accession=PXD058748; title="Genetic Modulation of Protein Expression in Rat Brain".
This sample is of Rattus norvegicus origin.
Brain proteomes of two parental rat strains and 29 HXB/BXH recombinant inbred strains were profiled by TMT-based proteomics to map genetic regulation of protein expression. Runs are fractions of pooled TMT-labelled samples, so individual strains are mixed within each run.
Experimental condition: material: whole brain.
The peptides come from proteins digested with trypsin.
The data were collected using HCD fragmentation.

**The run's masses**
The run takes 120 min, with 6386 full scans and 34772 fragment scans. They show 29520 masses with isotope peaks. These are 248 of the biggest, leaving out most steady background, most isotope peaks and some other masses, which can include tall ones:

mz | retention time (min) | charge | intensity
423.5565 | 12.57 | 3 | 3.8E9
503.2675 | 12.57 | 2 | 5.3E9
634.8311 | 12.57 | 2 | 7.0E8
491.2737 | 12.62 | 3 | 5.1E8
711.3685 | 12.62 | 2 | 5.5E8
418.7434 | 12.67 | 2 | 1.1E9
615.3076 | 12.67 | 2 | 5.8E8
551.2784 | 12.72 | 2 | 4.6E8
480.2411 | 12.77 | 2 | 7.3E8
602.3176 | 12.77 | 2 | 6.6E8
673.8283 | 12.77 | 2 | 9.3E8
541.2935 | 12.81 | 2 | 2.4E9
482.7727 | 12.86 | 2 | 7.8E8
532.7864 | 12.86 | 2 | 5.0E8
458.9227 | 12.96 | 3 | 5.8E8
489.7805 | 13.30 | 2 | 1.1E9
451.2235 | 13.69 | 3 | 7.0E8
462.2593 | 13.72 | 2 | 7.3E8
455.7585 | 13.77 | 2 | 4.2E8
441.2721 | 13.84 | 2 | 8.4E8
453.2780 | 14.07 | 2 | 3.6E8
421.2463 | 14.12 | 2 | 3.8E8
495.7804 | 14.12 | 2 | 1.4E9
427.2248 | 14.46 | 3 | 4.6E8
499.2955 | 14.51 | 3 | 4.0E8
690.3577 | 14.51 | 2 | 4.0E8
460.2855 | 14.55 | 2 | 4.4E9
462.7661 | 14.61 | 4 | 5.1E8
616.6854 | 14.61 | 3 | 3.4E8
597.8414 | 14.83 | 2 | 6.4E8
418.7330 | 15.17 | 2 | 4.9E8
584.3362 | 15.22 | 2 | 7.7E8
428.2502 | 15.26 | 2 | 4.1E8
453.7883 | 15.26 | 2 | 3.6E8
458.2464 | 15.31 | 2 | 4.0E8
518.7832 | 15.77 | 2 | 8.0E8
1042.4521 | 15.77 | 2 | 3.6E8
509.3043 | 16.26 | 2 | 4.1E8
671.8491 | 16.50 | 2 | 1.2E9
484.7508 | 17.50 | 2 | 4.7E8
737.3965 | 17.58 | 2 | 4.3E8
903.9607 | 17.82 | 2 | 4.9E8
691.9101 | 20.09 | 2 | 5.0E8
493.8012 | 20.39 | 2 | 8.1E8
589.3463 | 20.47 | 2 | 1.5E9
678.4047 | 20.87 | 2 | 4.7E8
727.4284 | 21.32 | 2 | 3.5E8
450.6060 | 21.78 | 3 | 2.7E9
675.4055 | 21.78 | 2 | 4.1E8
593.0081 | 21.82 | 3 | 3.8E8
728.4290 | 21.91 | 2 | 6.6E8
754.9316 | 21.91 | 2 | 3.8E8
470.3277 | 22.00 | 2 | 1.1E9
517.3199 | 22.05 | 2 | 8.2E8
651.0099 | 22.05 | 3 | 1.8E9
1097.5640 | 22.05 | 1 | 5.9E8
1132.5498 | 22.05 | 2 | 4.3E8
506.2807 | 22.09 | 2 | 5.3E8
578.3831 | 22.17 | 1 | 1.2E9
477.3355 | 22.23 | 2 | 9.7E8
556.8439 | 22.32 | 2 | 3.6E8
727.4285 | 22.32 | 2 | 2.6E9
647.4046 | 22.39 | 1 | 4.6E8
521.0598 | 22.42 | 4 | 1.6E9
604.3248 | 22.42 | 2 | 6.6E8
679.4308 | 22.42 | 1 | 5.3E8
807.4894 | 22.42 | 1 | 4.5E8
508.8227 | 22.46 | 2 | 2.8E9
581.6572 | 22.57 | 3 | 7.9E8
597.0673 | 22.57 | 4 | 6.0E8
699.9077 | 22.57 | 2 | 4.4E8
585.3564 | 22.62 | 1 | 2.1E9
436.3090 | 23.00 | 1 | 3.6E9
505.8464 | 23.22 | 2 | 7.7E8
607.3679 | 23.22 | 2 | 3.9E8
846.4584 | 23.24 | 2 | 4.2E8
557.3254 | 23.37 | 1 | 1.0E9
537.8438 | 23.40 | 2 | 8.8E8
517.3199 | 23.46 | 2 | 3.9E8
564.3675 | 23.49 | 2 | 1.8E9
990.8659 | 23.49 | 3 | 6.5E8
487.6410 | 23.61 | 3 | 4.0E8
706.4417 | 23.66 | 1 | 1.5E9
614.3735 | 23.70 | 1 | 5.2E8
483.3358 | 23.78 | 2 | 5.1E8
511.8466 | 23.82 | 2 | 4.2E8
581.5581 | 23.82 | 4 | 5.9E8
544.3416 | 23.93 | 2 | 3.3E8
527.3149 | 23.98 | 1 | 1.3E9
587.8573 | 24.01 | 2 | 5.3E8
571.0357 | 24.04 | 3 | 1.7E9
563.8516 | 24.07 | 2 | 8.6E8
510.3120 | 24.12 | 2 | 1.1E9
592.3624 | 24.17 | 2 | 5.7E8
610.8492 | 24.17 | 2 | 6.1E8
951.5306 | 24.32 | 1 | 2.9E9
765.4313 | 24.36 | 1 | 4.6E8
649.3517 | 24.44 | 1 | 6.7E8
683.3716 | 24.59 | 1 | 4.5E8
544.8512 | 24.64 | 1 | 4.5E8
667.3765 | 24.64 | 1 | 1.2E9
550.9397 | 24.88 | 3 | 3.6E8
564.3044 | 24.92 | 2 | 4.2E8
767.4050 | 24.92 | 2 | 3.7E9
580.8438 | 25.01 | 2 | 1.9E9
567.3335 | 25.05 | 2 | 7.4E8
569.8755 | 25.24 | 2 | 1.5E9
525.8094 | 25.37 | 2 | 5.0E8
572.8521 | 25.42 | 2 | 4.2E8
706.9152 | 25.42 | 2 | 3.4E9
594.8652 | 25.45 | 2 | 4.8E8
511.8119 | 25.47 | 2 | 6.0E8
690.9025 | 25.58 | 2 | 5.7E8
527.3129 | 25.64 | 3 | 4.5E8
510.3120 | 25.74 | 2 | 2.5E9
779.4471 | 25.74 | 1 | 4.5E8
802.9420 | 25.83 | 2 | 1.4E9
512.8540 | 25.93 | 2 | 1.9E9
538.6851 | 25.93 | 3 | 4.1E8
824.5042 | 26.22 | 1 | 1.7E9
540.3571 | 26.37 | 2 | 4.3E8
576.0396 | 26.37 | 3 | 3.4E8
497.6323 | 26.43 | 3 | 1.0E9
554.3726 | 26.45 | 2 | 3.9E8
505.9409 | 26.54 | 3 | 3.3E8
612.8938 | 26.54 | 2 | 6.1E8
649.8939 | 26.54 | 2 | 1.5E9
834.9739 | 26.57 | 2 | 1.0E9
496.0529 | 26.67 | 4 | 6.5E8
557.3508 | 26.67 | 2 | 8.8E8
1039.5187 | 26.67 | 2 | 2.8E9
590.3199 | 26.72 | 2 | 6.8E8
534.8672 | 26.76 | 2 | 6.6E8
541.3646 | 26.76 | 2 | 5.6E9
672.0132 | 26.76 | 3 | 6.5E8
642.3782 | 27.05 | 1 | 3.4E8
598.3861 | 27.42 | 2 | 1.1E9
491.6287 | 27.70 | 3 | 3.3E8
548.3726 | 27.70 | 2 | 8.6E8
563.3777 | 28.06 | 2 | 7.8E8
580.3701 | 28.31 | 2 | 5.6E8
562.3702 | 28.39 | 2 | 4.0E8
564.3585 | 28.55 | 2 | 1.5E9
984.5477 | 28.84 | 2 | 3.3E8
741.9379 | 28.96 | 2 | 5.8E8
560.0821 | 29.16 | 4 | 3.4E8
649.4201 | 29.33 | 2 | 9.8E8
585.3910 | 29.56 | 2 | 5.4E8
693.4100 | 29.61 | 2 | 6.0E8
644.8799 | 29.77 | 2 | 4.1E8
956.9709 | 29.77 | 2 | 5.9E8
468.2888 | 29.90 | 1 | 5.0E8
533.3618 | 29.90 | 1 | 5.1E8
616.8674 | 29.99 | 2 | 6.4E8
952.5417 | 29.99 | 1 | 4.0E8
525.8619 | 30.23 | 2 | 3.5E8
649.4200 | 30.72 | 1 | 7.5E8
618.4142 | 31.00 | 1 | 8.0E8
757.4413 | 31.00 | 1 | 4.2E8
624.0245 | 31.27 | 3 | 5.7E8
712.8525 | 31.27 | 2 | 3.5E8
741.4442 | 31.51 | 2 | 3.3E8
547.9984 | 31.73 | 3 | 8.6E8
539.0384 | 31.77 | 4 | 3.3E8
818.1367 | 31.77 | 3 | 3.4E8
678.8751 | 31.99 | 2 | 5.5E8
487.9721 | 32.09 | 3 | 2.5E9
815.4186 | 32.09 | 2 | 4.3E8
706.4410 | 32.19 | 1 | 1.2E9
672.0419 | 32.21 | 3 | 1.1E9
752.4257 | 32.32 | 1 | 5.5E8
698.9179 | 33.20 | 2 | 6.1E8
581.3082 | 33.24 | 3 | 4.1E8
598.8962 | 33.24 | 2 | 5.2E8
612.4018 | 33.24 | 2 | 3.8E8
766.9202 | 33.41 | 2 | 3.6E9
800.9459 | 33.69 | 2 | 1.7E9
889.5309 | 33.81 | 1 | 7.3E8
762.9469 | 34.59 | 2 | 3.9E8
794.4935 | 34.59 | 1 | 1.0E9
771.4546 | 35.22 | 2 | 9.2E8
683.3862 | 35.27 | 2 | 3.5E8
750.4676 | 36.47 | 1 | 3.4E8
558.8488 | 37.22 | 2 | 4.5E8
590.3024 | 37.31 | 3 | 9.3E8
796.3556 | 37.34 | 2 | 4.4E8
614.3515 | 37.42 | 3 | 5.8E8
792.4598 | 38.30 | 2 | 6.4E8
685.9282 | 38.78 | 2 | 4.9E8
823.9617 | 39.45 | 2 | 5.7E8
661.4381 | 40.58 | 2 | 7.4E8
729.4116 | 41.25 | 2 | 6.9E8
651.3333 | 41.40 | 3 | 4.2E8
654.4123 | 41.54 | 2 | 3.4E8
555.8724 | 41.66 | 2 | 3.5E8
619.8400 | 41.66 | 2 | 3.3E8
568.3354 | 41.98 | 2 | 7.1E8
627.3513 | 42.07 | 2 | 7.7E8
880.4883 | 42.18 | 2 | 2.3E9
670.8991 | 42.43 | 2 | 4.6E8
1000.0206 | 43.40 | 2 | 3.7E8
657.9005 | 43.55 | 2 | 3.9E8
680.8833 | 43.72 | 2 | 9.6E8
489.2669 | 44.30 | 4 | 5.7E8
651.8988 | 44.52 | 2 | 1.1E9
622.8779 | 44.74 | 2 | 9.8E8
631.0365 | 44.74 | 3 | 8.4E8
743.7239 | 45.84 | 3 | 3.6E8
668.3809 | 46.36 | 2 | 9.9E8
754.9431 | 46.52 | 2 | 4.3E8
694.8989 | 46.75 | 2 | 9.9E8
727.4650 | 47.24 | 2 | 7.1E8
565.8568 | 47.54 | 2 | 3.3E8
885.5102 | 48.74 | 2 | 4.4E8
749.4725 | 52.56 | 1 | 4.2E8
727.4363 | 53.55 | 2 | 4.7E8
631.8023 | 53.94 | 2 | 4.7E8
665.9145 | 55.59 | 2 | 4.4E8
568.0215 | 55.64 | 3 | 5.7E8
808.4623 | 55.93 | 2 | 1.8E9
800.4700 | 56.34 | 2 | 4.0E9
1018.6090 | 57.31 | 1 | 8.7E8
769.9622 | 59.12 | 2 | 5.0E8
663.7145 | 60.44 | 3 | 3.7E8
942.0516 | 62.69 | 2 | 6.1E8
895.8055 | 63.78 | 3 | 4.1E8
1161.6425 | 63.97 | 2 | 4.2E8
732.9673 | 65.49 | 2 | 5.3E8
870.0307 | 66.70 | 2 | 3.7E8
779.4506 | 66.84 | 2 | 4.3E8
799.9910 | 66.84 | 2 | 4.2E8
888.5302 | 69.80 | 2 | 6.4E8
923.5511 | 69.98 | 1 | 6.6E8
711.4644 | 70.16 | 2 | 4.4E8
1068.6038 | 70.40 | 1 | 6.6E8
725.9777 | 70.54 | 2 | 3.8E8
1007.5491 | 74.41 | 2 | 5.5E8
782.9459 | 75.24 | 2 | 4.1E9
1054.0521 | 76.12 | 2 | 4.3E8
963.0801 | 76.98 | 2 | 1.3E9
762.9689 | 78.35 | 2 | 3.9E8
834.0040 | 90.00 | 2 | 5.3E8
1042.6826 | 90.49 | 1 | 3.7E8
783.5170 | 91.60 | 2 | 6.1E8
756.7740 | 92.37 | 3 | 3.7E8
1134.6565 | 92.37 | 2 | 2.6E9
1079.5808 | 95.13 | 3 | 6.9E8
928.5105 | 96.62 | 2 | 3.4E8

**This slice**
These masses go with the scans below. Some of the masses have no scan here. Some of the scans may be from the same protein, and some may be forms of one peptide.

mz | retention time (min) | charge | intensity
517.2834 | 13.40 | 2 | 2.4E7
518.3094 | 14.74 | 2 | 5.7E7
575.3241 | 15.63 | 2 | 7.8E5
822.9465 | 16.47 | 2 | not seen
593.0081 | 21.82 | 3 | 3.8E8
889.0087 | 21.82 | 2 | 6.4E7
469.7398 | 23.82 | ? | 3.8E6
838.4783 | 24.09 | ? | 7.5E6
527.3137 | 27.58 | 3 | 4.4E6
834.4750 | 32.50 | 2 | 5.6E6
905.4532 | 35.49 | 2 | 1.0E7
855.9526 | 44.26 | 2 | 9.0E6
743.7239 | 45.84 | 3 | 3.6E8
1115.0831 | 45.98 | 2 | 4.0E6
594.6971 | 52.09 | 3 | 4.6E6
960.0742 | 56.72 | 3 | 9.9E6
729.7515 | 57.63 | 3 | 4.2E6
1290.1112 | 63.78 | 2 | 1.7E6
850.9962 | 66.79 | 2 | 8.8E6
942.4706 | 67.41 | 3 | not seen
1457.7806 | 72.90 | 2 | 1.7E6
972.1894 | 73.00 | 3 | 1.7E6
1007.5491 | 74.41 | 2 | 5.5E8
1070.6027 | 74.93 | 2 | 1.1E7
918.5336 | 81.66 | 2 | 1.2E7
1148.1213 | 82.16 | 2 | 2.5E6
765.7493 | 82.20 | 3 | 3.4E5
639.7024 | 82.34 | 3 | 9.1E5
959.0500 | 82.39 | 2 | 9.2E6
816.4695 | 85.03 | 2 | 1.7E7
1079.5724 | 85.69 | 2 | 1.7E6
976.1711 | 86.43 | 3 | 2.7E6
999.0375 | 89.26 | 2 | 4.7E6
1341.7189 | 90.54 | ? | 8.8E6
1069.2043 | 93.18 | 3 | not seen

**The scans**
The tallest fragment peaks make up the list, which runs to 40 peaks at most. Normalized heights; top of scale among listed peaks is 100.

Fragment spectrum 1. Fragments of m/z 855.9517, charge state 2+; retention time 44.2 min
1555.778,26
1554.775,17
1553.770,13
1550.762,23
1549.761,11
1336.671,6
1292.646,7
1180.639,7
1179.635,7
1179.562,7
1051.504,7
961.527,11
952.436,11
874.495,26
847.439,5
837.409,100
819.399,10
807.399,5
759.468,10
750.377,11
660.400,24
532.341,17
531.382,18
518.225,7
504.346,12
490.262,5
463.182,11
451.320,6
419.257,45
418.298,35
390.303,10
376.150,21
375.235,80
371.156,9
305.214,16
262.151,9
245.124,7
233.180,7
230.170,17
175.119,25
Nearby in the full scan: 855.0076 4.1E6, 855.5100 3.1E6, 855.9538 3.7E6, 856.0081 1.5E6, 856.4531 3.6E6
Likeliest peptide: (tmtpro)-NIQVDSPYDISR
Conf.: 0.99
Protein: Dolichyl-diphosphooligosaccharide--protein glycosyltransferase subunit 1 (Rpn1, P07153)
What each peak is:
175.119 y(1)
245.124 y(2)-NH3
262.151 y(2)
305.214 tag ion
375.235 y(3)
376.150 int PYD
419.257 b(1)
463.182 int DSPY
490.262 y(4)
504.346 a(2)
532.341 b(2)
660.400 b(3)
750.377 y(6)
759.468 b(4)
819.399 y(7)-H2O
837.409 y(7)
847.439 p-NH3²⁺
874.495 b(5)
952.436 y(8)
961.527 b(6)
1051.504 y(9)
1179.562 y(10)
1292.646 y(11)
1336.671 b(9)

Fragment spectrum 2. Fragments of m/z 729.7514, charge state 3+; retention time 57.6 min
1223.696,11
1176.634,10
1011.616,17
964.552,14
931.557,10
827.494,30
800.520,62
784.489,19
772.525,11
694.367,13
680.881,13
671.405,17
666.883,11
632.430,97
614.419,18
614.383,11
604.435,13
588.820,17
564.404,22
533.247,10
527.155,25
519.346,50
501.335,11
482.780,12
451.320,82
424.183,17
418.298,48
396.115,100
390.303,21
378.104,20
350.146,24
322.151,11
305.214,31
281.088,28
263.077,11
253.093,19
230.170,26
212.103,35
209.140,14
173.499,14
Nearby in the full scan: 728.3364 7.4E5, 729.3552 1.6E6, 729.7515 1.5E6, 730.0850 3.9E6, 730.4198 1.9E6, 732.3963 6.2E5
Likeliest peptide: (tmtpro)-ITLPAPNPDHVGGYK(tmtpro)
Conf.: 0.99
Protein: Electrogenic aspartate/glutamate antiporter SLC25A13, mitochondrial (Slc25a13, F1LZW6)
What each peak is:
212.103 int PN
253.093 int DH
305.214 tag ion
350.146 int PDH
390.303 a(1)
418.298 b(1)
424.183 int PNPD
451.320 y(1)
482.780 y(6)²⁺
501.335 b(2)-H2O
519.346 b(2)
588.820 y(8)²⁺
604.435 a(3)
614.383 y(2)
614.419 b(3)-H2O
632.430 b(3)
671.405 y(3)
680.881 b(10)²⁺
694.367 y(10)²⁺
772.525 a(5)
800.520 b(5)
827.494 y(5)
964.552 y(6)
1011.616 b(7)
1176.634 y(8)
1223.696 b(9)

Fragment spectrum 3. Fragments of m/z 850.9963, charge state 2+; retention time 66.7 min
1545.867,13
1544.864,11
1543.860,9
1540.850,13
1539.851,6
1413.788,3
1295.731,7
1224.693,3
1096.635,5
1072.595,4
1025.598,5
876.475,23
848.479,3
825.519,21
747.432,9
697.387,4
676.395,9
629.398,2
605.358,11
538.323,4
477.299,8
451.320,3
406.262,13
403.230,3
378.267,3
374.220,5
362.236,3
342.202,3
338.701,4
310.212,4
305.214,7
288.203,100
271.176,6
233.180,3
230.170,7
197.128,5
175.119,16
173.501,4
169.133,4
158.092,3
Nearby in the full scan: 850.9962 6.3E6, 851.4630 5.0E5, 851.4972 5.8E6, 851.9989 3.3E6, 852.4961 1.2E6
Likeliest peptide: (tmtpro)-TAQAAEPVILDLR
Conf.: 0.99
Protein: Disabled homolog 1 (Dab1, Q8CJH2)
What each peak is:
158.092 y(1)-NH3
169.133 int PV-CO
175.119 y(1)
197.128 int PV
271.176 y(2)-NH3
288.203 y(2)
305.214 tag ion
310.212 int PVI
342.202 int ILD
378.267 a(1)
403.230 y(3)
406.262 b(1)
477.299 b(2)
538.323 int PVILD
605.358 b(3)
629.398 y(5)
676.395 b(4)
747.432 b(5)
825.519 y(7)
848.479 a(6)
876.475 b(6)
1025.598 y(9)
1072.595 b(8)
1096.635 y(10)
1224.693 y(11)
1295.731 y(12)
1413.788 b(11)

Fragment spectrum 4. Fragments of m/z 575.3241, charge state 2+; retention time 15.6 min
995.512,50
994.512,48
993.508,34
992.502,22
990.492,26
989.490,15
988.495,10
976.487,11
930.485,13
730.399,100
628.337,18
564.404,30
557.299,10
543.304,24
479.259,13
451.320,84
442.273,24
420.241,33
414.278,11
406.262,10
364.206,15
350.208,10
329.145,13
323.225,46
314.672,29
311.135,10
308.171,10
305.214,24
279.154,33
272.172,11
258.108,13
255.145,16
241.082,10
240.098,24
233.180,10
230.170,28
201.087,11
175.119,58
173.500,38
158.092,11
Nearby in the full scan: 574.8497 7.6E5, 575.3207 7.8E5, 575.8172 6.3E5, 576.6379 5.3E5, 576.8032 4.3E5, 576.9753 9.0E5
Likeliest peptide: (tmtpro)-DHAVFTR
Conf.: 0.65
Runners-up: anything else (confidence 0.35)
Protein: DnaJ homolog subfamily A member 1 (Dnaja1, P63036), if the peptide is right
What each peak is:
158.092 y(1)-NH3
175.119 y(1)
305.214 tag ion
308.171 int HAV
364.206 b(4)²⁺
420.241 b(1)
479.259 b(6)-H2O²⁺
557.299 b(2)
628.337 b(3)
730.399 y(6)

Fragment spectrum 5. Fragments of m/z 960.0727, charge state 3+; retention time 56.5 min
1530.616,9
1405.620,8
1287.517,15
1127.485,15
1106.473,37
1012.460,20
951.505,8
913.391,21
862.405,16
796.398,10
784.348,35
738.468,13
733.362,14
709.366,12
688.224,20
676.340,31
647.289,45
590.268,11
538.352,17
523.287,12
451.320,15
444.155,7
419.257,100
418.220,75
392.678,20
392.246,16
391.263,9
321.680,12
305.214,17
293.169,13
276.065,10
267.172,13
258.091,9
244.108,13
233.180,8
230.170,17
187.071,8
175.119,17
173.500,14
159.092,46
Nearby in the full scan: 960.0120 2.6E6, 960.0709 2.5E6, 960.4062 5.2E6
Likeliest peptide: (tmtpro)-NPC(cam)GEEDLEGWC(cam)DVEHGGDGWR
Conf.: 0.99
Protein: F-box protein 2 (Fbxo2, A0A8I6A9Y7)
What each peak is:
159.092 Imm-W
175.119 y(1)
187.071 int GE
244.108 int GW
258.091 int PC(cam)
276.065 int C(cam)D
305.214 tag ion
391.263 a(1)
392.678 y(7)²⁺
418.220 y(3)
419.257 b(1)
444.155 int PC(cam)GE
590.268 y(5)
647.289 y(6)
676.340 b(3)
688.224 int PC(cam)GEED
733.362 b(4)
784.348 y(7)
862.405 b(5)
913.391 y(8)
1012.460 y(9)
1106.473 b(7)
1127.485 y(10)
1287.517 y(11)
1405.620 b(10)
1530.616 y(13)

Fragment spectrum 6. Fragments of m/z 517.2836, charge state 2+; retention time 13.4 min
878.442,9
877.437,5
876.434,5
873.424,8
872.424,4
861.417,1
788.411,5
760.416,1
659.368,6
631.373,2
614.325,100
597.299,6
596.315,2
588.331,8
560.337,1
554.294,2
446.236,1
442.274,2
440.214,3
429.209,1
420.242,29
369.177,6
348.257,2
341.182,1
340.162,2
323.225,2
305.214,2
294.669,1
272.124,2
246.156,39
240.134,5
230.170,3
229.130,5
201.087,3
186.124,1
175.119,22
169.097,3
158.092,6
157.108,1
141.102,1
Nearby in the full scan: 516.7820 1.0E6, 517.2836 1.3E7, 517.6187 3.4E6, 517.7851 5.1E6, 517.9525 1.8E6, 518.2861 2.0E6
Likeliest peptide: (tmtpro)-DPAAEAR
Conf.: 0.70
Runners-up: anything else (confidence 0.30)
Protein: Dolichyl-diphosphooligosaccharide--protein glycosyltransferase subunit 1 (Rpn1, P07153), if the peptide is right
What each peak is:
141.102 int PA-CO
157.108 y(1)-H2O
158.092 y(1)-NH3
169.097 int PA
175.119 y(1)
201.087 int AE
229.130 y(2)-NH3
240.134 int PAA
246.156 y(2)
272.124 int AAE
305.214 tag ion
369.177 int PAAE
420.242 b(1)
429.209 y(4)-NH3
440.214 int PAAEA
446.236 y(4)
560.337 a(3)
588.331 b(3)
596.315 y(6)-H2O
597.299 y(6)-NH3
614.325 y(6)
631.373 a(4)
659.368 b(4)
760.416 a(5)
788.411 b(5)

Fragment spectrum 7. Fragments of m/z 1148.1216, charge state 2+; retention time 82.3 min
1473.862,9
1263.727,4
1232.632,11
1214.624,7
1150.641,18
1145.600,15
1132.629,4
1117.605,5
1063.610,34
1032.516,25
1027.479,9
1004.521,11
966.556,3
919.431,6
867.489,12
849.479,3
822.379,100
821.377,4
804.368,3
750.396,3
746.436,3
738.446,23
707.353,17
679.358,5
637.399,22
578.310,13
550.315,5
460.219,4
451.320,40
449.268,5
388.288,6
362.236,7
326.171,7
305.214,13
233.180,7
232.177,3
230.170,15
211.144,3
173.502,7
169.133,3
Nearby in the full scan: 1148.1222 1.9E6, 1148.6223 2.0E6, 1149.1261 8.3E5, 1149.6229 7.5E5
Likeliest peptide: (tmtpro)-GSEEDPLLSPVETWK(tmtpro)
Conf.: 0.99
Protein: Rho GTPase-activating protein 5 (Arhgap5, A6HBI5)
What each peak is:
211.144 int PL
305.214 tag ion
326.171 int DPL
362.236 b(1)
449.268 b(2)
451.320 y(1)
550.315 a(3)
578.310 b(3)
637.399 y(2)
679.358 a(4)
707.353 b(4)
738.446 y(3)
804.368 b(5)-H2O
822.379 b(5)
849.479 y(4)-H2O
867.489 y(4)
919.431 b(6)
966.556 y(5)
1004.521 a(7)
1032.516 b(7)
1063.610 y(6)
1117.605 a(8)
1132.629 y(7)-H2O
1145.600 b(8)
1150.641 y(7)
1214.624 b(9)-H2O
1232.632 b(9)
1263.727 y(8)
1473.862 y(10)

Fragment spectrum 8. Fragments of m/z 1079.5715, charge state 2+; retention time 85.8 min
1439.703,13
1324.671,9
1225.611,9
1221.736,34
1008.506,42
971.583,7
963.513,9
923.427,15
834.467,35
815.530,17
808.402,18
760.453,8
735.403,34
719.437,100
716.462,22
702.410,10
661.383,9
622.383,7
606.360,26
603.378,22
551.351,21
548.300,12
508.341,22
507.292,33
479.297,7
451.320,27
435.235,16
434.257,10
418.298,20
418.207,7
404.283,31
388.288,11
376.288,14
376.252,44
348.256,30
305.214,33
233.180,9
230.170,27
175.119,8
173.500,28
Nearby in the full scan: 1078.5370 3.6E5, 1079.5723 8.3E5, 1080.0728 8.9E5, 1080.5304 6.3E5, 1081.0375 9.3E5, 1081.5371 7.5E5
Likeliest peptide: (tmtpro)-AMVEVEDFVDPNGK(tmtpro)
Conf.: 0.99
Protein: Golgi brefeldin A resistant guanine nucleotide exchange factor 1 (Gbf1, F1M8X9)
What each peak is:
305.214 tag ion
348.256 a(1)
376.252 b(1)
451.320 y(1)
479.297 a(2)
507.292 b(2)
508.341 y(2)
606.360 b(3)
622.383 y(3)
702.410 y(4)-NH3
719.437 y(4)
735.403 b(4)
834.467 b(5)
963.513 b(6)
1225.611 b(8)
1324.671 b(9)
1439.703 b(10)

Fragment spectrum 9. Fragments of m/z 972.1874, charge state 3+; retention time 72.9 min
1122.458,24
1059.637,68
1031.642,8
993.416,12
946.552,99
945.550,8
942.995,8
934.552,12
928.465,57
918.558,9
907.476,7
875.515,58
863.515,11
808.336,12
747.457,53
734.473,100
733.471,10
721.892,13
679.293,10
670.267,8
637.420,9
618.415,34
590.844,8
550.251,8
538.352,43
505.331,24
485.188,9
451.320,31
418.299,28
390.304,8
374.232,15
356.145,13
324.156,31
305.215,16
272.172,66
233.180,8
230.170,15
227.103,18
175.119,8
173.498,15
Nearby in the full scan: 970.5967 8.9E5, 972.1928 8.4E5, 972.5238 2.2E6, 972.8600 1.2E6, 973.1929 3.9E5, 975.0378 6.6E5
Likeliest peptide: (tmtpro)-LSLEQALPPEPEEENAEPVSK(tmtpro)
Conf.: 0.99
Protein: FAS-associated factor 1 (Faf1, Q924K2)
What each peak is:
227.103 int PE
305.215 tag ion
324.156 int PPE
356.145 int EPE
390.304 a(1)
418.299 b(1)
451.320 y(1)
485.188 int EPEE
505.331 b(2)
538.352 y(2)
550.251 int PPEPE
618.415 b(3)
637.420 y(3)
670.267 int PEEENA
679.293 int PPEPEE
734.473 y(4)
747.457 b(4)
863.515 y(5)
875.515 b(5)
918.558 a(6)
928.465 y(14)²⁺
934.552 y(6)
946.552 b(6)
1031.642 a(7)
1059.637 b(7)

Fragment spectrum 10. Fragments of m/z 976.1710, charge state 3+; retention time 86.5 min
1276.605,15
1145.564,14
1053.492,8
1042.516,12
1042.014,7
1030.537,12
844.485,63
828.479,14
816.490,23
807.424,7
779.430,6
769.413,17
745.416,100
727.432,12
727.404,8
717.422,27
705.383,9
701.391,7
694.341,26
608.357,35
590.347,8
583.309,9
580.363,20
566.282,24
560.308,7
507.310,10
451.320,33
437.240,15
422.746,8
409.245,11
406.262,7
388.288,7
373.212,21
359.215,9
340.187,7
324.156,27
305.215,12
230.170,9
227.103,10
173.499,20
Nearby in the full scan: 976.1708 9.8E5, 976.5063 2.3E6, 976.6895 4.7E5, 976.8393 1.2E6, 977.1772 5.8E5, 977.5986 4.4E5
Likeliest peptide: (tmtpro)-TTTHVPPELEQIMDSDTFEK(tmtpro)
Conf.: 0.99
Protein: CAAX prenyl protease (Zmpste24, A6IS04)
What each peak is:
227.103 int PE
305.215 tag ion
324.156 int PPE
340.187 int PEL
373.212 b(4)²⁺
406.262 b(1)
422.746 b(5)²⁺
437.240 int PPEL
451.320 y(1)
507.310 b(2)
566.282 int PPELE
580.363 y(2)
590.347 b(3)-H2O
608.357 b(3)
694.341 int PPELEQ
705.383 b(10)²⁺
717.422 a(4)
727.404 b(4)-H2O
727.432 y(3)
745.416 b(4)
769.413 b(11)²⁺
816.490 a(5)
828.479 y(4)
844.485 b(5)
1030.537 y(6)
1042.014 y(15)²⁺
1042.516 y(15)²⁺ iso1
1145.564 y(7)
1276.605 y(8)

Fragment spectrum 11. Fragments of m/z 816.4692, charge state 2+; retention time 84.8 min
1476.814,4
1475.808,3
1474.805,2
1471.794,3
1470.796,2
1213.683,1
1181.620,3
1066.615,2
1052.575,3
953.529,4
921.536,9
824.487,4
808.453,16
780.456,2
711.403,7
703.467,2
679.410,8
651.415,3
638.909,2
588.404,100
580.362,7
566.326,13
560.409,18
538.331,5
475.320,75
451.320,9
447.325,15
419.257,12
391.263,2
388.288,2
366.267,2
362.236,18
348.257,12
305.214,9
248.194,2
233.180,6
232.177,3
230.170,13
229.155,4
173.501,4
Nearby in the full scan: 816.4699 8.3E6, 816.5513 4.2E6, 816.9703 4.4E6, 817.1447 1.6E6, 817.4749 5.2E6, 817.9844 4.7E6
Likeliest peptide: (tmtpro)-NFIELMEK(tmtpro)
Conf.: 0.99
Protein: Voltage-dependent calcium channel subunit alpha-2/delta-2 (Cacna2d2, Q8CFG6)
What each peak is:
305.214 tag ion
391.263 a(1)
419.257 b(1)
451.320 y(1)
538.331 a(2)
566.326 b(2)
580.362 y(2)
651.415 a(3)
679.410 b(3)
711.403 y(3)
780.456 a(4)
808.453 b(4)
824.487 y(4)
921.536 b(5)
953.529 y(5)
1052.575 b(6)
1066.615 y(6)
1181.620 b(7)
1213.683 y(7)

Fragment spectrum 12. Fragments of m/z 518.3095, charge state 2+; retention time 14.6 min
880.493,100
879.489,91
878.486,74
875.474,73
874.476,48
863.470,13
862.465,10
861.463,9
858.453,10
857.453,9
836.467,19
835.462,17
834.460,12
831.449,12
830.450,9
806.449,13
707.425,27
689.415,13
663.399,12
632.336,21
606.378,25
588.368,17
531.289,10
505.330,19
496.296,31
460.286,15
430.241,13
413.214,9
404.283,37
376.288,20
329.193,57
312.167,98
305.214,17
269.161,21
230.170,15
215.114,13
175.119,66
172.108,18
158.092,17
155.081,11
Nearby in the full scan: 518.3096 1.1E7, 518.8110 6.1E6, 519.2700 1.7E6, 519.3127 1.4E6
Likeliest peptide: (tmtpro)-VTTTPGR
Conf.: 0.98
Protein: High mobility group protein HMG-I/HMG-Y (Hmga1, Q8K585)
What each peak is:
155.081 int PG
158.092 y(1)-NH3
175.119 y(1)
215.114 y(2)-NH3
305.214 tag ion
312.167 y(3)-NH3
329.193 y(3)
376.288 a(1)
404.283 b(1)
413.214 y(4)-NH3
430.241 y(4)
505.330 b(2)
531.289 y(5)
588.368 b(3)-H2O
606.378 b(3)
632.336 y(6)
689.415 b(4)-H2O
707.425 b(4)

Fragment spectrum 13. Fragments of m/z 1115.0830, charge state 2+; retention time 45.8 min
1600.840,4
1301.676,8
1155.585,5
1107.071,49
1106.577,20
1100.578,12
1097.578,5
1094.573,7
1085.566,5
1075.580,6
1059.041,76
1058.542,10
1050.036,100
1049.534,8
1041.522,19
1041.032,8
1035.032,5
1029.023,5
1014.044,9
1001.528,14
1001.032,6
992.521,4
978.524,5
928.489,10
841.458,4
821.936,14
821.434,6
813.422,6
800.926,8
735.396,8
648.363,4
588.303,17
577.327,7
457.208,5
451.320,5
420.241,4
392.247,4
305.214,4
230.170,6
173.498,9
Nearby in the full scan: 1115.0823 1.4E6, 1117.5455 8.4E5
Likeliest peptide: (tmtpro)-SGQASPSRPESPRPPFDL
Conf.: 0.99
Protein: Dynamin-1 (Dnm1, P21575)
What each peak is:
305.214 tag ion
392.247 b(1)
457.208 int PPFD
577.327 b(3)
588.303 y(5)
648.363 b(4)
735.396 b(5)
821.434 b(13)²⁺
841.458 y(7)
928.489 y(8)
1041.032 b(17)-NH3²⁺
1049.534 b(17)²⁺
1075.580 b(8)
1106.577 p-NH3²⁺
1107.071 p-NH3²⁺ iso1
1301.676 b(10)

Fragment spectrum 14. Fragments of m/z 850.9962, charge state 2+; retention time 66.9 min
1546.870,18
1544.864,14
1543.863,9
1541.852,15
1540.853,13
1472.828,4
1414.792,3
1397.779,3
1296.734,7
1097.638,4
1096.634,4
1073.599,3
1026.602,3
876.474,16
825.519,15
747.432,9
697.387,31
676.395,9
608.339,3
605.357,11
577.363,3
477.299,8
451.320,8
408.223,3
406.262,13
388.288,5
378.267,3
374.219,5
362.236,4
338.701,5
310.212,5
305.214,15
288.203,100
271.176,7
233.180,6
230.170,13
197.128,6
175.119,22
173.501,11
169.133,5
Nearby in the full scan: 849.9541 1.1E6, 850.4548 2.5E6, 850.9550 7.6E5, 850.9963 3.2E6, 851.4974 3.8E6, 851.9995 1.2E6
Same precursor as scan 3 and at about the same time. Recurring here: scan 3's b(3), b(4), b(5), b(6), y(1), y(2), y(7) and y(10).
Likeliest peptide: (tmtpro)-TAQAAEPVILDLR
Conf.: 0.99
Protein: Disabled homolog 1 (Dab1, Q8CJH2)
What each peak is:
169.133 int PV-CO
175.119 y(1)
197.128 int PV
271.176 y(2)-NH3
288.203 y(2)
305.214 tag ion
310.212 int PVI
378.267 a(1)
406.262 b(1)
477.299 b(2)
577.363 a(3)
605.357 b(3)
676.395 b(4)
747.432 b(5)
825.519 y(7)
876.474 b(6)
1096.634 y(10)
1097.638 y(10) iso1

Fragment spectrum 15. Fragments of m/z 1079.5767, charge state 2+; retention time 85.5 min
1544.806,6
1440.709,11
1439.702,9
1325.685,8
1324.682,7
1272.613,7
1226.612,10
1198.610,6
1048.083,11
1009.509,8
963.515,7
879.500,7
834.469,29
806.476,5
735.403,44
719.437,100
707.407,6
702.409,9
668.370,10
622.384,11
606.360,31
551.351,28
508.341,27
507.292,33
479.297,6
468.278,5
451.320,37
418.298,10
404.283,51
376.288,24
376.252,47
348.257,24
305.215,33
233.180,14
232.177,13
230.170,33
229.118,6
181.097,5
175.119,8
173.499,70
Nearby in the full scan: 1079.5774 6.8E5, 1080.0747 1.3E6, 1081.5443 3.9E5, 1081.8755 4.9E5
The same precursor as scan 8 and at about the same time. Recurring here: scan 8's b(5), b(6), b(9), b(10), y(1), y(2), y(3) and y(4).
Likeliest peptide: (tmtpro)-AMVEVEDFVDPNGK(tmtpro)
Conf.: 0.90
Protein: Golgi brefeldin A resistant guanine nucleotide exchange factor 1 (Gbf1, F1M8X9)
What each peak is:
229.118 int VE
305.215 tag ion
348.257 a(1)
376.252 b(1)
451.320 y(1)
479.297 a(2)
507.292 b(2)
508.341 y(2)
606.360 b(3)
622.384 y(3)
702.409 y(4)-NH3
707.407 a(4)
719.437 y(4)
735.403 b(4)
806.476 a(5)
834.469 b(5)
963.515 b(6)
1324.682 b(9)
1325.685 b(9) iso1
1439.702 b(10)
1440.709 b(10) iso1

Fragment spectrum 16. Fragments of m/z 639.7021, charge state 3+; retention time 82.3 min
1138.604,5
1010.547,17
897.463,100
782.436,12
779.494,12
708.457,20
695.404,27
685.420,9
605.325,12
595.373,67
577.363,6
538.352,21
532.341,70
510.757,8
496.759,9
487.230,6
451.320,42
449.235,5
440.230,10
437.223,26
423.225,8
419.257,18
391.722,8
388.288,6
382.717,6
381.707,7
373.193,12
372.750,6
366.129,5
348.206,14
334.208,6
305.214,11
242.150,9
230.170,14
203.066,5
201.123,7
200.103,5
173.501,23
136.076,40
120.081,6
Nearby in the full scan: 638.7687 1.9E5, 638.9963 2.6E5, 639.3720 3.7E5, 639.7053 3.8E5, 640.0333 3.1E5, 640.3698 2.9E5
Likeliest peptide: (tmtpro)-NLYSDLQALGSK(tmtpro)
Conf.: 0.99
Protein: All-trans-retinol 13,14-reductase (Retsat, Q8VHE9)
What each peak is:
136.076 Imm-Y
200.103 int QA
203.066 int SD
242.150 int LQ
305.214 tag ion
366.129 int YSD
419.257 b(1)
451.320 y(1)
532.341 b(2)
538.352 y(2)
577.363 y(3)-H2O
595.373 y(3)
695.404 b(3)
708.457 y(4)
779.494 y(5)
782.436 b(4)
897.463 b(5)
1010.547 b(6)
1138.604 b(7)

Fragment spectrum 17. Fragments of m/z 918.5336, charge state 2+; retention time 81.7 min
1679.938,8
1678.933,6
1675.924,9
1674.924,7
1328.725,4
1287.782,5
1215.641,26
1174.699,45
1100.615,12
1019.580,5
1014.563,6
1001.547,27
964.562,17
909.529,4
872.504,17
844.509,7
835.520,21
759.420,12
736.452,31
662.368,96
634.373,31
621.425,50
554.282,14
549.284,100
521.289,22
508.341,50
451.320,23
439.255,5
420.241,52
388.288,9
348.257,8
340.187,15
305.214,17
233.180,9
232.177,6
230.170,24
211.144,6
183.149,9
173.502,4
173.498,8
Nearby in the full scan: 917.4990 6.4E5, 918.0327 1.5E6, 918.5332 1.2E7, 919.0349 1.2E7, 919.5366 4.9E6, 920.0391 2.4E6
Likeliest peptide: (tmtpro)-DELPIEVDLGK(tmtpro)
Conf.: 0.99
Protein: Required for meiotic nuclear division 5 homolog A (Rmnd5a, A0ABK0M194)
What each peak is:
183.149 int LP-CO
211.144 int LP
305.214 tag ion
340.187 int ELP
420.241 b(1)
439.255 int PIEV
451.320 y(1)
508.341 y(2)
521.289 a(2)
549.284 b(2)
554.282 int PIEVD
621.425 y(3)
634.373 a(3)
662.368 b(3)
736.452 y(4)
759.420 b(4)
835.520 y(5)
844.509 a(5)
872.504 b(5)
909.529 p-H2O²⁺
964.562 y(6)
1001.547 b(6)
1100.615 b(7)
1174.699 y(8)
1215.641 b(8)
1287.782 y(9)
1328.725 b(9)

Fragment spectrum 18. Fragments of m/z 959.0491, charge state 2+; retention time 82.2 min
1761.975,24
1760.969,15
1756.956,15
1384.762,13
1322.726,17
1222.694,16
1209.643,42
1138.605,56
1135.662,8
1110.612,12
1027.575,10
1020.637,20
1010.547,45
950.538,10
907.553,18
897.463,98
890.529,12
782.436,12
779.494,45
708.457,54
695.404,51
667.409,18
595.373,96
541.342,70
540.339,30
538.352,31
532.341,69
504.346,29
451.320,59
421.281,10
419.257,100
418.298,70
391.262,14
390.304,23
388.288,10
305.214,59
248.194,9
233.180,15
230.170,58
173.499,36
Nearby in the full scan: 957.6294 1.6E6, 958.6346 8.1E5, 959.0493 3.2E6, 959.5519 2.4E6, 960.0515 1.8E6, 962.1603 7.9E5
The same neutral mass as scan 16, at another charge and at about the same time. Shared peaks include scan 16's b(5), b(6), b(7), y(1), y(2), y(3), y(4) and y(5).
Likeliest peptide: (tmtpro)-NLYSDLQALGSK(tmtpro)
Conf.: 0.99
Protein: All-trans-retinol 13,14-reductase (Retsat, Q8VHE9)
What each peak is:
305.214 tag ion
391.262 a(1)
419.257 b(1)
451.320 y(1)
504.346 a(2)
532.341 b(2)
538.352 y(2)
595.373 y(3)
667.409 a(3)
695.404 b(3)
708.457 y(4)
779.494 y(5)
782.436 b(4)
890.529 y(6)-NH3
897.463 b(5)
907.553 y(6)
950.538 p-NH3²⁺
1010.547 b(6)
1020.637 y(7)
1110.612 a(7)
1135.662 y(8)
1138.605 b(7)
1209.643 b(8)
1222.694 y(9)
1322.726 b(9)

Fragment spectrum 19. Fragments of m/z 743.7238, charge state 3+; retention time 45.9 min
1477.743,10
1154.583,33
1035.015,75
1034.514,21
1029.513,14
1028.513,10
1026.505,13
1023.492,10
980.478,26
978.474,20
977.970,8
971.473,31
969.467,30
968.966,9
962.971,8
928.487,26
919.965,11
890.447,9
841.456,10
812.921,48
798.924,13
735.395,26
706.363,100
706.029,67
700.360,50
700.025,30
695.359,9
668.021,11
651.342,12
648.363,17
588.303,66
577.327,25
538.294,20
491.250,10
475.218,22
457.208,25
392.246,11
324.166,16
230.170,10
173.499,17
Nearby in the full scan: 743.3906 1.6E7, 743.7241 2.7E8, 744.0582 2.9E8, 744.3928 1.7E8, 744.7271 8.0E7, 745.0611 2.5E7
Same neutral mass as scan 13, in a different charge state and at about the same time. Recurring here: that scan's b(1), b(3), b(4), b(5), y(5), y(7) and y(8).
Likeliest peptide: (tmtpro)-SGQASPSRPESPRPPFDL
Conf.: 0.99
Protein: Dynamin-1 (Dnm1, P21575)
What each peak is:
392.246 b(1)
457.208 int PPFD
491.250 y(4)
538.294 b(8)²⁺
577.327 b(3)
588.303 y(5)
648.363 b(4)
651.342 b(10)²⁺
735.395 b(5)
812.921 b(13)-NH3²⁺
841.456 y(7)
928.487 y(8)
1154.583 y(10)
1477.743 y(13)-NH3

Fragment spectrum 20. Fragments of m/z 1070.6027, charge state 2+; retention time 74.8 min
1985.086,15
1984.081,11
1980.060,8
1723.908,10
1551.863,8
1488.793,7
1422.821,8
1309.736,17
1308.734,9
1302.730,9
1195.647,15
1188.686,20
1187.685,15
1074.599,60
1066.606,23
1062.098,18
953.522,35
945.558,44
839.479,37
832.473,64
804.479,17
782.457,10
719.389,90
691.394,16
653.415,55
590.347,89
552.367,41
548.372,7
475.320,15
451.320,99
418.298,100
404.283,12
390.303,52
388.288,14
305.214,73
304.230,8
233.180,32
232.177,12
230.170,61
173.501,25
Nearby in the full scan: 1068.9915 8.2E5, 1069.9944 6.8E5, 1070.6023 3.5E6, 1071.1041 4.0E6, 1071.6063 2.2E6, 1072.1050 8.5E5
Likeliest peptide: (tmtpro)-IGDEILEINGETTK(tmtpro)
Conf.: 0.99
Protein: Membrane-associated guanylate kinase, WW and PDZ domain-containing protein 1 (Magi1, Q4L1J4)
What each peak is:
305.214 tag ion
390.303 a(1)
418.298 b(1)
451.320 y(1)
475.320 b(2)
552.367 y(2)
590.347 b(3)
653.415 y(3)
691.394 a(4)
719.389 b(4)
782.457 y(4)
804.479 a(5)
832.473 b(5)
839.479 y(5)
945.558 b(6)
953.522 y(6)
1062.098 p-NH3²⁺
1066.606 y(7)
1074.599 b(7)
1187.685 b(8)
1188.686 b(8) iso1
1195.647 y(8)
1308.734 y(9)

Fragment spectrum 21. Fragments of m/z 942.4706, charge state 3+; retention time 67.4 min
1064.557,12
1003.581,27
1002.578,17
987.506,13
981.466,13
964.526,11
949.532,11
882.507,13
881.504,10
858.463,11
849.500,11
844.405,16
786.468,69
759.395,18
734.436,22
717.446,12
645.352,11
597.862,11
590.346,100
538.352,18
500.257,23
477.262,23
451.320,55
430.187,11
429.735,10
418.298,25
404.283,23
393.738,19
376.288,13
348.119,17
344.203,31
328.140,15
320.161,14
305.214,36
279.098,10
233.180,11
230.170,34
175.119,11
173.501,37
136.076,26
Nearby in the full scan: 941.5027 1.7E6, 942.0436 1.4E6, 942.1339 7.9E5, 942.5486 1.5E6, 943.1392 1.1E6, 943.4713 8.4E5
Likeliest peptide: (tmtpro)-GDPANVEITELC(cam)IQHGWTPGNGR
Conf.: 0.90
Protein: Nitric oxide synthase 3 (Nos3, Q62600)
What each peak is:
175.119 y(1)
305.214 tag ion
477.262 b(2)
500.257 y(5)
645.352 b(4)
759.395 b(5)
844.405 y(8)
858.463 b(6)
981.466 y(9)
987.506 b(7)

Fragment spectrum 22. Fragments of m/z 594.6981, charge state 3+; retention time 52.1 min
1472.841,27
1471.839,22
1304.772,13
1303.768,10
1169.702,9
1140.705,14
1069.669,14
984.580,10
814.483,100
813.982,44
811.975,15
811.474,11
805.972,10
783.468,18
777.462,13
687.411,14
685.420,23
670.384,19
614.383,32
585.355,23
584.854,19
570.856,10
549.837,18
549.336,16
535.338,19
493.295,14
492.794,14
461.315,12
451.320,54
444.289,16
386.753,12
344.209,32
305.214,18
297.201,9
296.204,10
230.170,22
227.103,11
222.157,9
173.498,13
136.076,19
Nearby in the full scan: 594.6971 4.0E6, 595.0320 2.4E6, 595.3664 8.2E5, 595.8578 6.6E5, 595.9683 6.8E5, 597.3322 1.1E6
Likeliest peptide: (tmtpro)-RPELPSLAYK(tmtpro)
Conf.: 0.99
Protein: Palmitoyl-protein thioesterase ABHD10, mitochondrial (Abhd10, Q5I0K5)
What each peak is:
136.076 Imm-Y
305.214 tag ion
344.209 b(3)²⁺
451.320 y(1)
461.315 b(1)
492.794 b(6)²⁺
493.295 b(6)²⁺ iso1
549.336 b(7)²⁺
549.837 b(7)²⁺ iso1
584.854 b(8)²⁺
585.355 b(8)²⁺ iso1
614.383 y(2)
670.384 b(3)-NH3
685.420 y(3)
687.411 b(3)
783.468 b(4)-NH3
984.580 b(6)
1303.768 y(9)-H2O
1304.772 y(9)-H2O iso1

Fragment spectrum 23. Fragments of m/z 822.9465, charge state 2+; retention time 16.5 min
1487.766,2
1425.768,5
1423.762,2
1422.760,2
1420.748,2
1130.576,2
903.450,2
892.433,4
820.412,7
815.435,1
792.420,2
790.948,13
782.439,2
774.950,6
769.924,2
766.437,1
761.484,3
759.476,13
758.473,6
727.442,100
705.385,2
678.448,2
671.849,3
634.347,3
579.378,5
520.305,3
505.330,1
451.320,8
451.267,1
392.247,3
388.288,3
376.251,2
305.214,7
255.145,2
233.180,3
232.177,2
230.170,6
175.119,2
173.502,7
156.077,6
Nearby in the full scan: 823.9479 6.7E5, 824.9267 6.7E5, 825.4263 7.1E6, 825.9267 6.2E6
Likeliest peptide: (tmtpro)-SQNADM(ox)VQK(tmtpro)
Conf.: 0.90
Protein: Clathrin interactor 1 (Clint1, A0A0G2JW94)
What each peak is:
305.214 tag ion
392.247 b(1)
451.320 y(1)
520.305 b(2)
579.378 y(2)
634.347 b(3)
678.448 y(3)
705.385 b(4)
761.484 y(4)-CH4SO
790.948 p-CH4SO²⁺
792.420 a(5)
820.412 b(5)
903.450 b(6)-CH4SO
1130.576 b(8)-CH4SO

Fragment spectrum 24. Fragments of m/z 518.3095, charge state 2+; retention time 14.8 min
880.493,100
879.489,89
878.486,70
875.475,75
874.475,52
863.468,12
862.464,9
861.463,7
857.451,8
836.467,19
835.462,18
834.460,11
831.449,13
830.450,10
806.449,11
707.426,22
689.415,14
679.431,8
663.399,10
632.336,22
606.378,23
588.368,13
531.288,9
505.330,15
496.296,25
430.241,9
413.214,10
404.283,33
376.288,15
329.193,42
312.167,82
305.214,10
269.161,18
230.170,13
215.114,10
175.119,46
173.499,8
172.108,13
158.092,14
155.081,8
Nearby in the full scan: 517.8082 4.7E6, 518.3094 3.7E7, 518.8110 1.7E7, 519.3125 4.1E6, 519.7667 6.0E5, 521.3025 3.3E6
Same precursor as scan 12 and at about the same time. The peaks in common include scan 12's b(2), b(3), b(4), y(1), y(3), y(4), y(5) and y(6).
Likeliest peptide: (tmtpro)-VTTTPGR
Conf.: 0.98
Protein: High mobility group protein HMG-I/HMG-Y (Hmga1, Q8K585)
What each peak is:
158.092 y(1)-NH3
175.119 y(1)
215.114 y(2)-NH3
305.214 tag ion
312.167 y(3)-NH3
329.193 y(3)
376.288 a(1)
404.283 b(1)
413.214 y(4)-NH3
430.241 y(4)
505.330 b(2)
531.288 y(5)
588.368 b(3)-H2O
606.378 b(3)
632.336 y(6)
679.431 a(4)
689.415 b(4)-H2O
707.426 b(4)

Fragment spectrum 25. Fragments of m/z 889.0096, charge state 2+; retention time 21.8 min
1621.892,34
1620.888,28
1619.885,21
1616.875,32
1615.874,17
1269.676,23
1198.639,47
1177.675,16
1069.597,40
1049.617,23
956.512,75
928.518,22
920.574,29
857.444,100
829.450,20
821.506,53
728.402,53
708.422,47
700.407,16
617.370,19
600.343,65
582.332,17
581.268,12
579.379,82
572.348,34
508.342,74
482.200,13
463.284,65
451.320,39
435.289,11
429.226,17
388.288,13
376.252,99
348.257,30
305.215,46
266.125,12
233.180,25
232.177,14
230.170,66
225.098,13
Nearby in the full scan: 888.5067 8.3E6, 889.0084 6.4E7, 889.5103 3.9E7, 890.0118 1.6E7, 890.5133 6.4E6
Likeliest peptide: (tmtpro)-ASHQEVLEAGK(tmtpro)
Conf.: 0.99
Protein: Purine nucleoside phosphorylase (Pnp, P85973)
What each peak is:
225.098 int SH
266.125 int HQ
305.215 tag ion
348.257 a(1)
376.252 b(1)
429.226 b(5)²⁺
435.289 a(2)
451.320 y(1)
463.284 b(2)
482.200 int SHQE
508.342 y(2)
572.348 a(3)
579.379 y(3)
582.332 b(3)-H2O
600.343 b(3)
700.407 a(4)
708.422 y(4)
728.402 b(4)
821.506 y(5)
829.450 a(5)
857.444 b(5)
920.574 y(6)
928.518 a(6)
956.512 b(6)
1049.617 y(7)
1069.597 b(7)
1177.675 y(8)
1198.639 b(8)
1269.676 b(9)

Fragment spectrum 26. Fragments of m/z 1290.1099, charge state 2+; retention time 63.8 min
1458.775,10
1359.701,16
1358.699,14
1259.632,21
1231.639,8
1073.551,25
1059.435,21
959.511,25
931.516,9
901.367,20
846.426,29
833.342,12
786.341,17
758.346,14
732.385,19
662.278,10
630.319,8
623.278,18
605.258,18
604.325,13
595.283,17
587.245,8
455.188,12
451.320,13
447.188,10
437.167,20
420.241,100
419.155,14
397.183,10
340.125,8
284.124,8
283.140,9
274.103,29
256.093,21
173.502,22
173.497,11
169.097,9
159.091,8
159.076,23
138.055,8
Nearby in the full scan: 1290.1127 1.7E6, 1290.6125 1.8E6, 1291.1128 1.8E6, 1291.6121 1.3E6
Likeliest peptide: (tmtpro)-DPSQNINWVVPEGGGGPAYNGM(ox)
Conf.: 0.85
Runners-up: anything else (confidence 0.15)
Protein: Electron transfer flavoprotein-ubiquinone oxidoreductase, mitochondrial (Etfdh, Q6UPE1)
What each peak is:
159.076 y(2)-CH4SO
159.091 Imm-W
283.140 int GGPA
284.124 int PEG
420.241 b(1)
455.188 int PEGGGG
604.325 b(3)
732.385 b(4)
846.426 b(5)
931.516 a(6)
959.511 b(6)
1073.551 b(7)
1231.639 a(8)
1259.632 b(8)
1358.699 b(9)
1359.701 b(9) iso1

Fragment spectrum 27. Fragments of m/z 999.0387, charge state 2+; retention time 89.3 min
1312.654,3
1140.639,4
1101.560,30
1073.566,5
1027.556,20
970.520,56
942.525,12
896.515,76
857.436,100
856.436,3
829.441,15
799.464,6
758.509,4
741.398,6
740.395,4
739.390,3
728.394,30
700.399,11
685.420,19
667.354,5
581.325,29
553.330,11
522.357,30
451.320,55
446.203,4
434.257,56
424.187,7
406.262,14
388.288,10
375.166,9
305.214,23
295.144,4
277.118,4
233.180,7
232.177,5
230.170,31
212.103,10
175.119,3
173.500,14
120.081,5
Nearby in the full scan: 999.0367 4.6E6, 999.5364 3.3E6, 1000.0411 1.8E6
Likeliest peptide: (tmtpro)-EFFEIMPNYAK(tmtpro)
Conf.: 0.99
Protein: Propionyl-CoA carboxylase beta chain, mitochondrial (Pccb, P07633)
What each peak is:
120.081 Imm-F
212.103 int PN
277.118 int FE
295.144 int FF
305.214 tag ion
375.166 int PNY
406.262 a(1)
424.187 int FFE
434.257 b(1)
446.203 int PNYA
451.320 y(1)
522.357 y(2)
553.330 a(2)
581.325 b(2)
685.420 y(3)
700.399 a(3)
728.394 b(3)
799.464 y(4)
829.441 a(4)
857.436 b(4)
896.515 y(5)
942.525 a(5)
970.520 b(5)
1027.556 y(6)
1073.566 a(6)
1101.560 b(6)
1140.639 y(7)
1312.654 b(8)

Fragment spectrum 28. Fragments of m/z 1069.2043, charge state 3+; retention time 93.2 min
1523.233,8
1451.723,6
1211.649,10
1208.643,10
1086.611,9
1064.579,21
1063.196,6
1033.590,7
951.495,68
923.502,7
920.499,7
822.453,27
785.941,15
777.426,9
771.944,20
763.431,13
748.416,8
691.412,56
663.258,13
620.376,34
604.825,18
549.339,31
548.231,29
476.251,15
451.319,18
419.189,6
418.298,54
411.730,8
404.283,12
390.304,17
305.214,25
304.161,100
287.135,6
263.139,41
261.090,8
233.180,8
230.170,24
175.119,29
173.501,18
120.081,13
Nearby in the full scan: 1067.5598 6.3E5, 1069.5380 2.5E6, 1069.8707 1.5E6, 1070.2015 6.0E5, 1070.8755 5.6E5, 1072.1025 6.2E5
Likeliest peptide: (tmtpro)-LMAAMEIFSAQQQEDIK(tmtpro)DEDER
Conf.: 0.99
Protein: FAS-associated factor 1 (Faf1, Q924K2)
What each peak is:
120.081 Imm-F
175.119 y(1)
261.090 int ME
287.135 y(2)-NH3
304.161 y(2)
305.214 tag ion
390.304 a(1)
418.298 b(1)
419.189 y(3)
548.231 y(4)
549.339 b(2)
604.825 y(7)²⁺
620.376 b(3)
663.258 y(5)
691.412 b(4)
822.453 b(5)
923.502 a(6)
951.495 b(6)
1063.196 p-H2O³⁺
1064.579 b(7)
1208.643 y(7)
1211.649 b(8)
1451.723 b(20)²⁺

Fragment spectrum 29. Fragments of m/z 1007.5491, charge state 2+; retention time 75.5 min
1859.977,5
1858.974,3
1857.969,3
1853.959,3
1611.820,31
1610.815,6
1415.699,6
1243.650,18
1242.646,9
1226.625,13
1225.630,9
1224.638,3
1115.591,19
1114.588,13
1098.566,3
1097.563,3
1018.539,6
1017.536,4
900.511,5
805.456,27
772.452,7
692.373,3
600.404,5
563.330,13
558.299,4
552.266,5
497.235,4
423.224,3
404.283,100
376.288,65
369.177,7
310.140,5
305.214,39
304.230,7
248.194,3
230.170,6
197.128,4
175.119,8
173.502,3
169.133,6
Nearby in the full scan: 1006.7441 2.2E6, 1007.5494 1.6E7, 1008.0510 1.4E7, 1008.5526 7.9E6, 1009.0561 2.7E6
Likeliest peptide: (tmtpro)-VPVGDQPPDIEFQIR
Conf.: 0.99
Protein: Dynamin-1 (Dnm1, P21575)
What each peak is:
169.133 int PV-CO
175.119 y(1)
197.128 int PV
305.214 tag ion
310.140 int PPD
369.177 int PVGD
376.288 a(1)
404.283 b(1)
423.224 int PPDI
497.235 int PVGDQ
552.266 int PPDIE
563.330 y(4)
600.404 b(3)
692.373 y(5)
772.452 b(5)
805.456 y(6)
900.511 b(6)
1017.536 y(8)
1097.563 y(9)-NH3
1098.566 y(9)-NH3 iso1
1114.588 y(9)
1224.638 y(10)-H2O
1225.630 y(10)-NH3
1226.625 y(10)-NH3 iso1
1242.646 y(10)
1610.815 y(14)

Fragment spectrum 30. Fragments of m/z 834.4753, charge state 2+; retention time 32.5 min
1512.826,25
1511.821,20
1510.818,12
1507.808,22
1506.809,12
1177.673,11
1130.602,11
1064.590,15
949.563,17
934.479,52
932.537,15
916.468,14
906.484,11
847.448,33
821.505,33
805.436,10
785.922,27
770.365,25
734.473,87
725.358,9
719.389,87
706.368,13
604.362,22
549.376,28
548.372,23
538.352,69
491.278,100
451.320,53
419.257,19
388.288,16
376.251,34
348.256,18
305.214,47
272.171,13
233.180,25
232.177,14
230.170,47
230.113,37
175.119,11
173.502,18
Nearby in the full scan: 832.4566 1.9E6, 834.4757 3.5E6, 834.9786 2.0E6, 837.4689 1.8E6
Likeliest peptide: (tmtpro)-ADIDQSPVSK(tmtpro)
Conf.: 0.99
Protein: Peptidyl-prolyl cis-trans isomerase G (Ppig, O55035)
What each peak is:
305.214 tag ion
348.256 a(1)
376.251 b(1)
451.320 y(1)
491.278 b(2)
538.352 y(2)
604.362 b(3)
719.389 b(4)
734.473 y(4)
821.505 y(5)
847.448 b(5)
906.484 a(6)
916.468 b(6)-H2O
932.537 y(6)-NH3
934.479 b(6)
949.563 y(6)
1064.590 y(7)
1130.602 b(8)
1177.673 y(8)

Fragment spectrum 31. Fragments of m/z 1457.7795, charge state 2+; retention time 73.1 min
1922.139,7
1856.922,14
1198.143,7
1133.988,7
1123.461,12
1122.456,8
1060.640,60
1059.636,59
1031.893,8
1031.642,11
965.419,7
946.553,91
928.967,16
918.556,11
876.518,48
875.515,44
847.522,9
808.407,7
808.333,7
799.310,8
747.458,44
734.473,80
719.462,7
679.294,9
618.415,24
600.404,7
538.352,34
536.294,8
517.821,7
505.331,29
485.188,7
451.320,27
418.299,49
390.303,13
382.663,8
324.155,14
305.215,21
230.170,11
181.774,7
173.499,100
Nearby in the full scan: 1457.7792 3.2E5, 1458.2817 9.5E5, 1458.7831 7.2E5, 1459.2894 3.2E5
The same neutral mass as scan 9, at another charge and at about the same time. The peaks in common include scan 9's b(3), b(4), b(5), b(6), b(7), y(1), y(2) and y(4).
Likeliest peptide: (tmtpro)-LSLEQALPPEPEEENAEPVSK(tmtpro)
Conf.: 0.99
Protein: FAS-associated factor 1 (Faf1, Q924K2)
What each peak is:
305.215 tag ion
324.155 int PPE
390.303 a(1)
418.299 b(1)
451.320 y(1)
485.188 int EPEE
505.331 b(2)
538.352 y(2)
600.404 b(3)-H2O
618.415 b(3)
679.294 int PPEPEE
719.462 a(4)
734.473 y(4)
747.458 b(4)
847.522 a(5)
875.515 b(5)
876.518 b(5) iso1
918.556 a(6)
946.553 b(6)
1031.642 a(7)
1059.636 b(7)
1060.640 b(7) iso1

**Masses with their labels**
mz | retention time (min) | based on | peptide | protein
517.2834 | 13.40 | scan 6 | (tmtpro)-DPAAEAR (uncertain) | Rpn1, if the peptide is right
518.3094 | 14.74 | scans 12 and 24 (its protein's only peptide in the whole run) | (tmtpro)-VTTTPGR | Hmga1 (rests on one peptide)
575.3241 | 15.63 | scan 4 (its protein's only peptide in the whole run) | (tmtpro)-DHAVFTR (uncertain) | Dnaja1, if the peptide is right (rests on one peptide)
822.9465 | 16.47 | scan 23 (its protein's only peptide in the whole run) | (tmtpro)-SQNADM(ox)VQK(tmtpro) | Clint1 (rests on one peptide)
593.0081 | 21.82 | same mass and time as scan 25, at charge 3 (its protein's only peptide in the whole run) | (tmtpro)-ASHQEVLEAGK(tmtpro) | Pnp (rests on one peptide)
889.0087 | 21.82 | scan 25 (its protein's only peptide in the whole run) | (tmtpro)-ASHQEVLEAGK(tmtpro) | Pnp (rests on one peptide)
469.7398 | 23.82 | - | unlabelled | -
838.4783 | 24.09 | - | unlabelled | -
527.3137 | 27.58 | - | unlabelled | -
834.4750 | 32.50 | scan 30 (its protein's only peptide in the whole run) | (tmtpro)-ADIDQSPVSK(tmtpro) | Ppig (rests on one peptide)
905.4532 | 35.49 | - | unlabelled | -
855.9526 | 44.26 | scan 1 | (tmtpro)-NIQVDSPYDISR | Rpn1
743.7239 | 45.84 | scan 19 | (tmtpro)-SGQASPSRPESPRPPFDL | Dnm1
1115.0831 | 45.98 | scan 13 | (tmtpro)-SGQASPSRPESPRPPFDL | Dnm1
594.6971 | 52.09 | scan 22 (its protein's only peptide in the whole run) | (tmtpro)-RPELPSLAYK(tmtpro) | Abhd10 (rests on one peptide)
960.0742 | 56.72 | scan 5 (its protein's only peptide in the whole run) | (tmtpro)-NPC(cam)GEEDLEGWC(cam)DVEHGGDGWR | Fbxo2 (rests on one peptide)
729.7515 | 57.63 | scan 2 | (tmtpro)-ITLPAPNPDHVGGYK(tmtpro) | Slc25a13
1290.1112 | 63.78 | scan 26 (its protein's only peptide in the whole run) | (tmtpro)-DPSQNINWVVPEGGGGPAYNGM(ox) | Etfdh (rests on one peptide)
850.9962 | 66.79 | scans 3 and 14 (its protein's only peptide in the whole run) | (tmtpro)-TAQAAEPVILDLR | Dab1 (rests on one peptide)
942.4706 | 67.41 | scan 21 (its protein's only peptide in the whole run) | (tmtpro)-GDPANVEITELC(cam)IQHGWTPGNGR | Nos3 (rests on one peptide)
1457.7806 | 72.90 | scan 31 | (tmtpro)-LSLEQALPPEPEEENAEPVSK(tmtpro) | Faf1
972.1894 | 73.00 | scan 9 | (tmtpro)-LSLEQALPPEPEEENAEPVSK(tmtpro) | Faf1
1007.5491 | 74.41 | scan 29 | (tmtpro)-VPVGDQPPDIEFQIR | Dnm1
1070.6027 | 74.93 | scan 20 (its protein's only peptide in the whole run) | (tmtpro)-IGDEILEINGETTK(tmtpro) | Magi1 (rests on one peptide)
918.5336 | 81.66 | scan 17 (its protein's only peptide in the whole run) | (tmtpro)-DELPIEVDLGK(tmtpro) | Rmnd5a (rests on one peptide)
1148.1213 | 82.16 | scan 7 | (tmtpro)-GSEEDPLLSPVETWK(tmtpro) | Arhgap5
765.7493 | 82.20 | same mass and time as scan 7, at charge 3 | (tmtpro)-GSEEDPLLSPVETWK(tmtpro) | Arhgap5
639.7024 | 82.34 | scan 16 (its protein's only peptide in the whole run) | (tmtpro)-NLYSDLQALGSK(tmtpro) | Retsat (rests on one peptide)
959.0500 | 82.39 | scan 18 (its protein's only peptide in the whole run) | (tmtpro)-NLYSDLQALGSK(tmtpro) | Retsat (rests on one peptide)
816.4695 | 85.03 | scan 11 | (tmtpro)-NFIELMEK(tmtpro) | Cacna2d2
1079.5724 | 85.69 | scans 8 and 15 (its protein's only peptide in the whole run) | (tmtpro)-AMVEVEDFVDPNGK(tmtpro) | Gbf1 (rests on one peptide)
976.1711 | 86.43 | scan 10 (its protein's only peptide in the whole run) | (tmtpro)-TTTHVPPELEQIMDSDTFEK(tmtpro) | Zmpste24 (rests on one peptide)
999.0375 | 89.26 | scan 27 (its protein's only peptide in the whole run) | (tmtpro)-EFFEIMPNYAK(tmtpro) | Pccb (rests on one peptide)
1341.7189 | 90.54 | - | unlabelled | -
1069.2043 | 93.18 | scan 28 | (tmtpro)-LMAAMEIFSAQQQEDIK(tmtpro)DEDER | Faf1

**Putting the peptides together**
- Scans 9, 28 and 31: 2 peptides of FAS-associated factor 1 (Faf1, Q924K2). These scans cover residues 479-500 and 554-574 of its 649 residues.
- Scans 13, 19 and 29: 2 peptides of Dynamin-1 (Dnm1, P21575). These scans cover residues 143-157 and 847-864 of its 864 residues.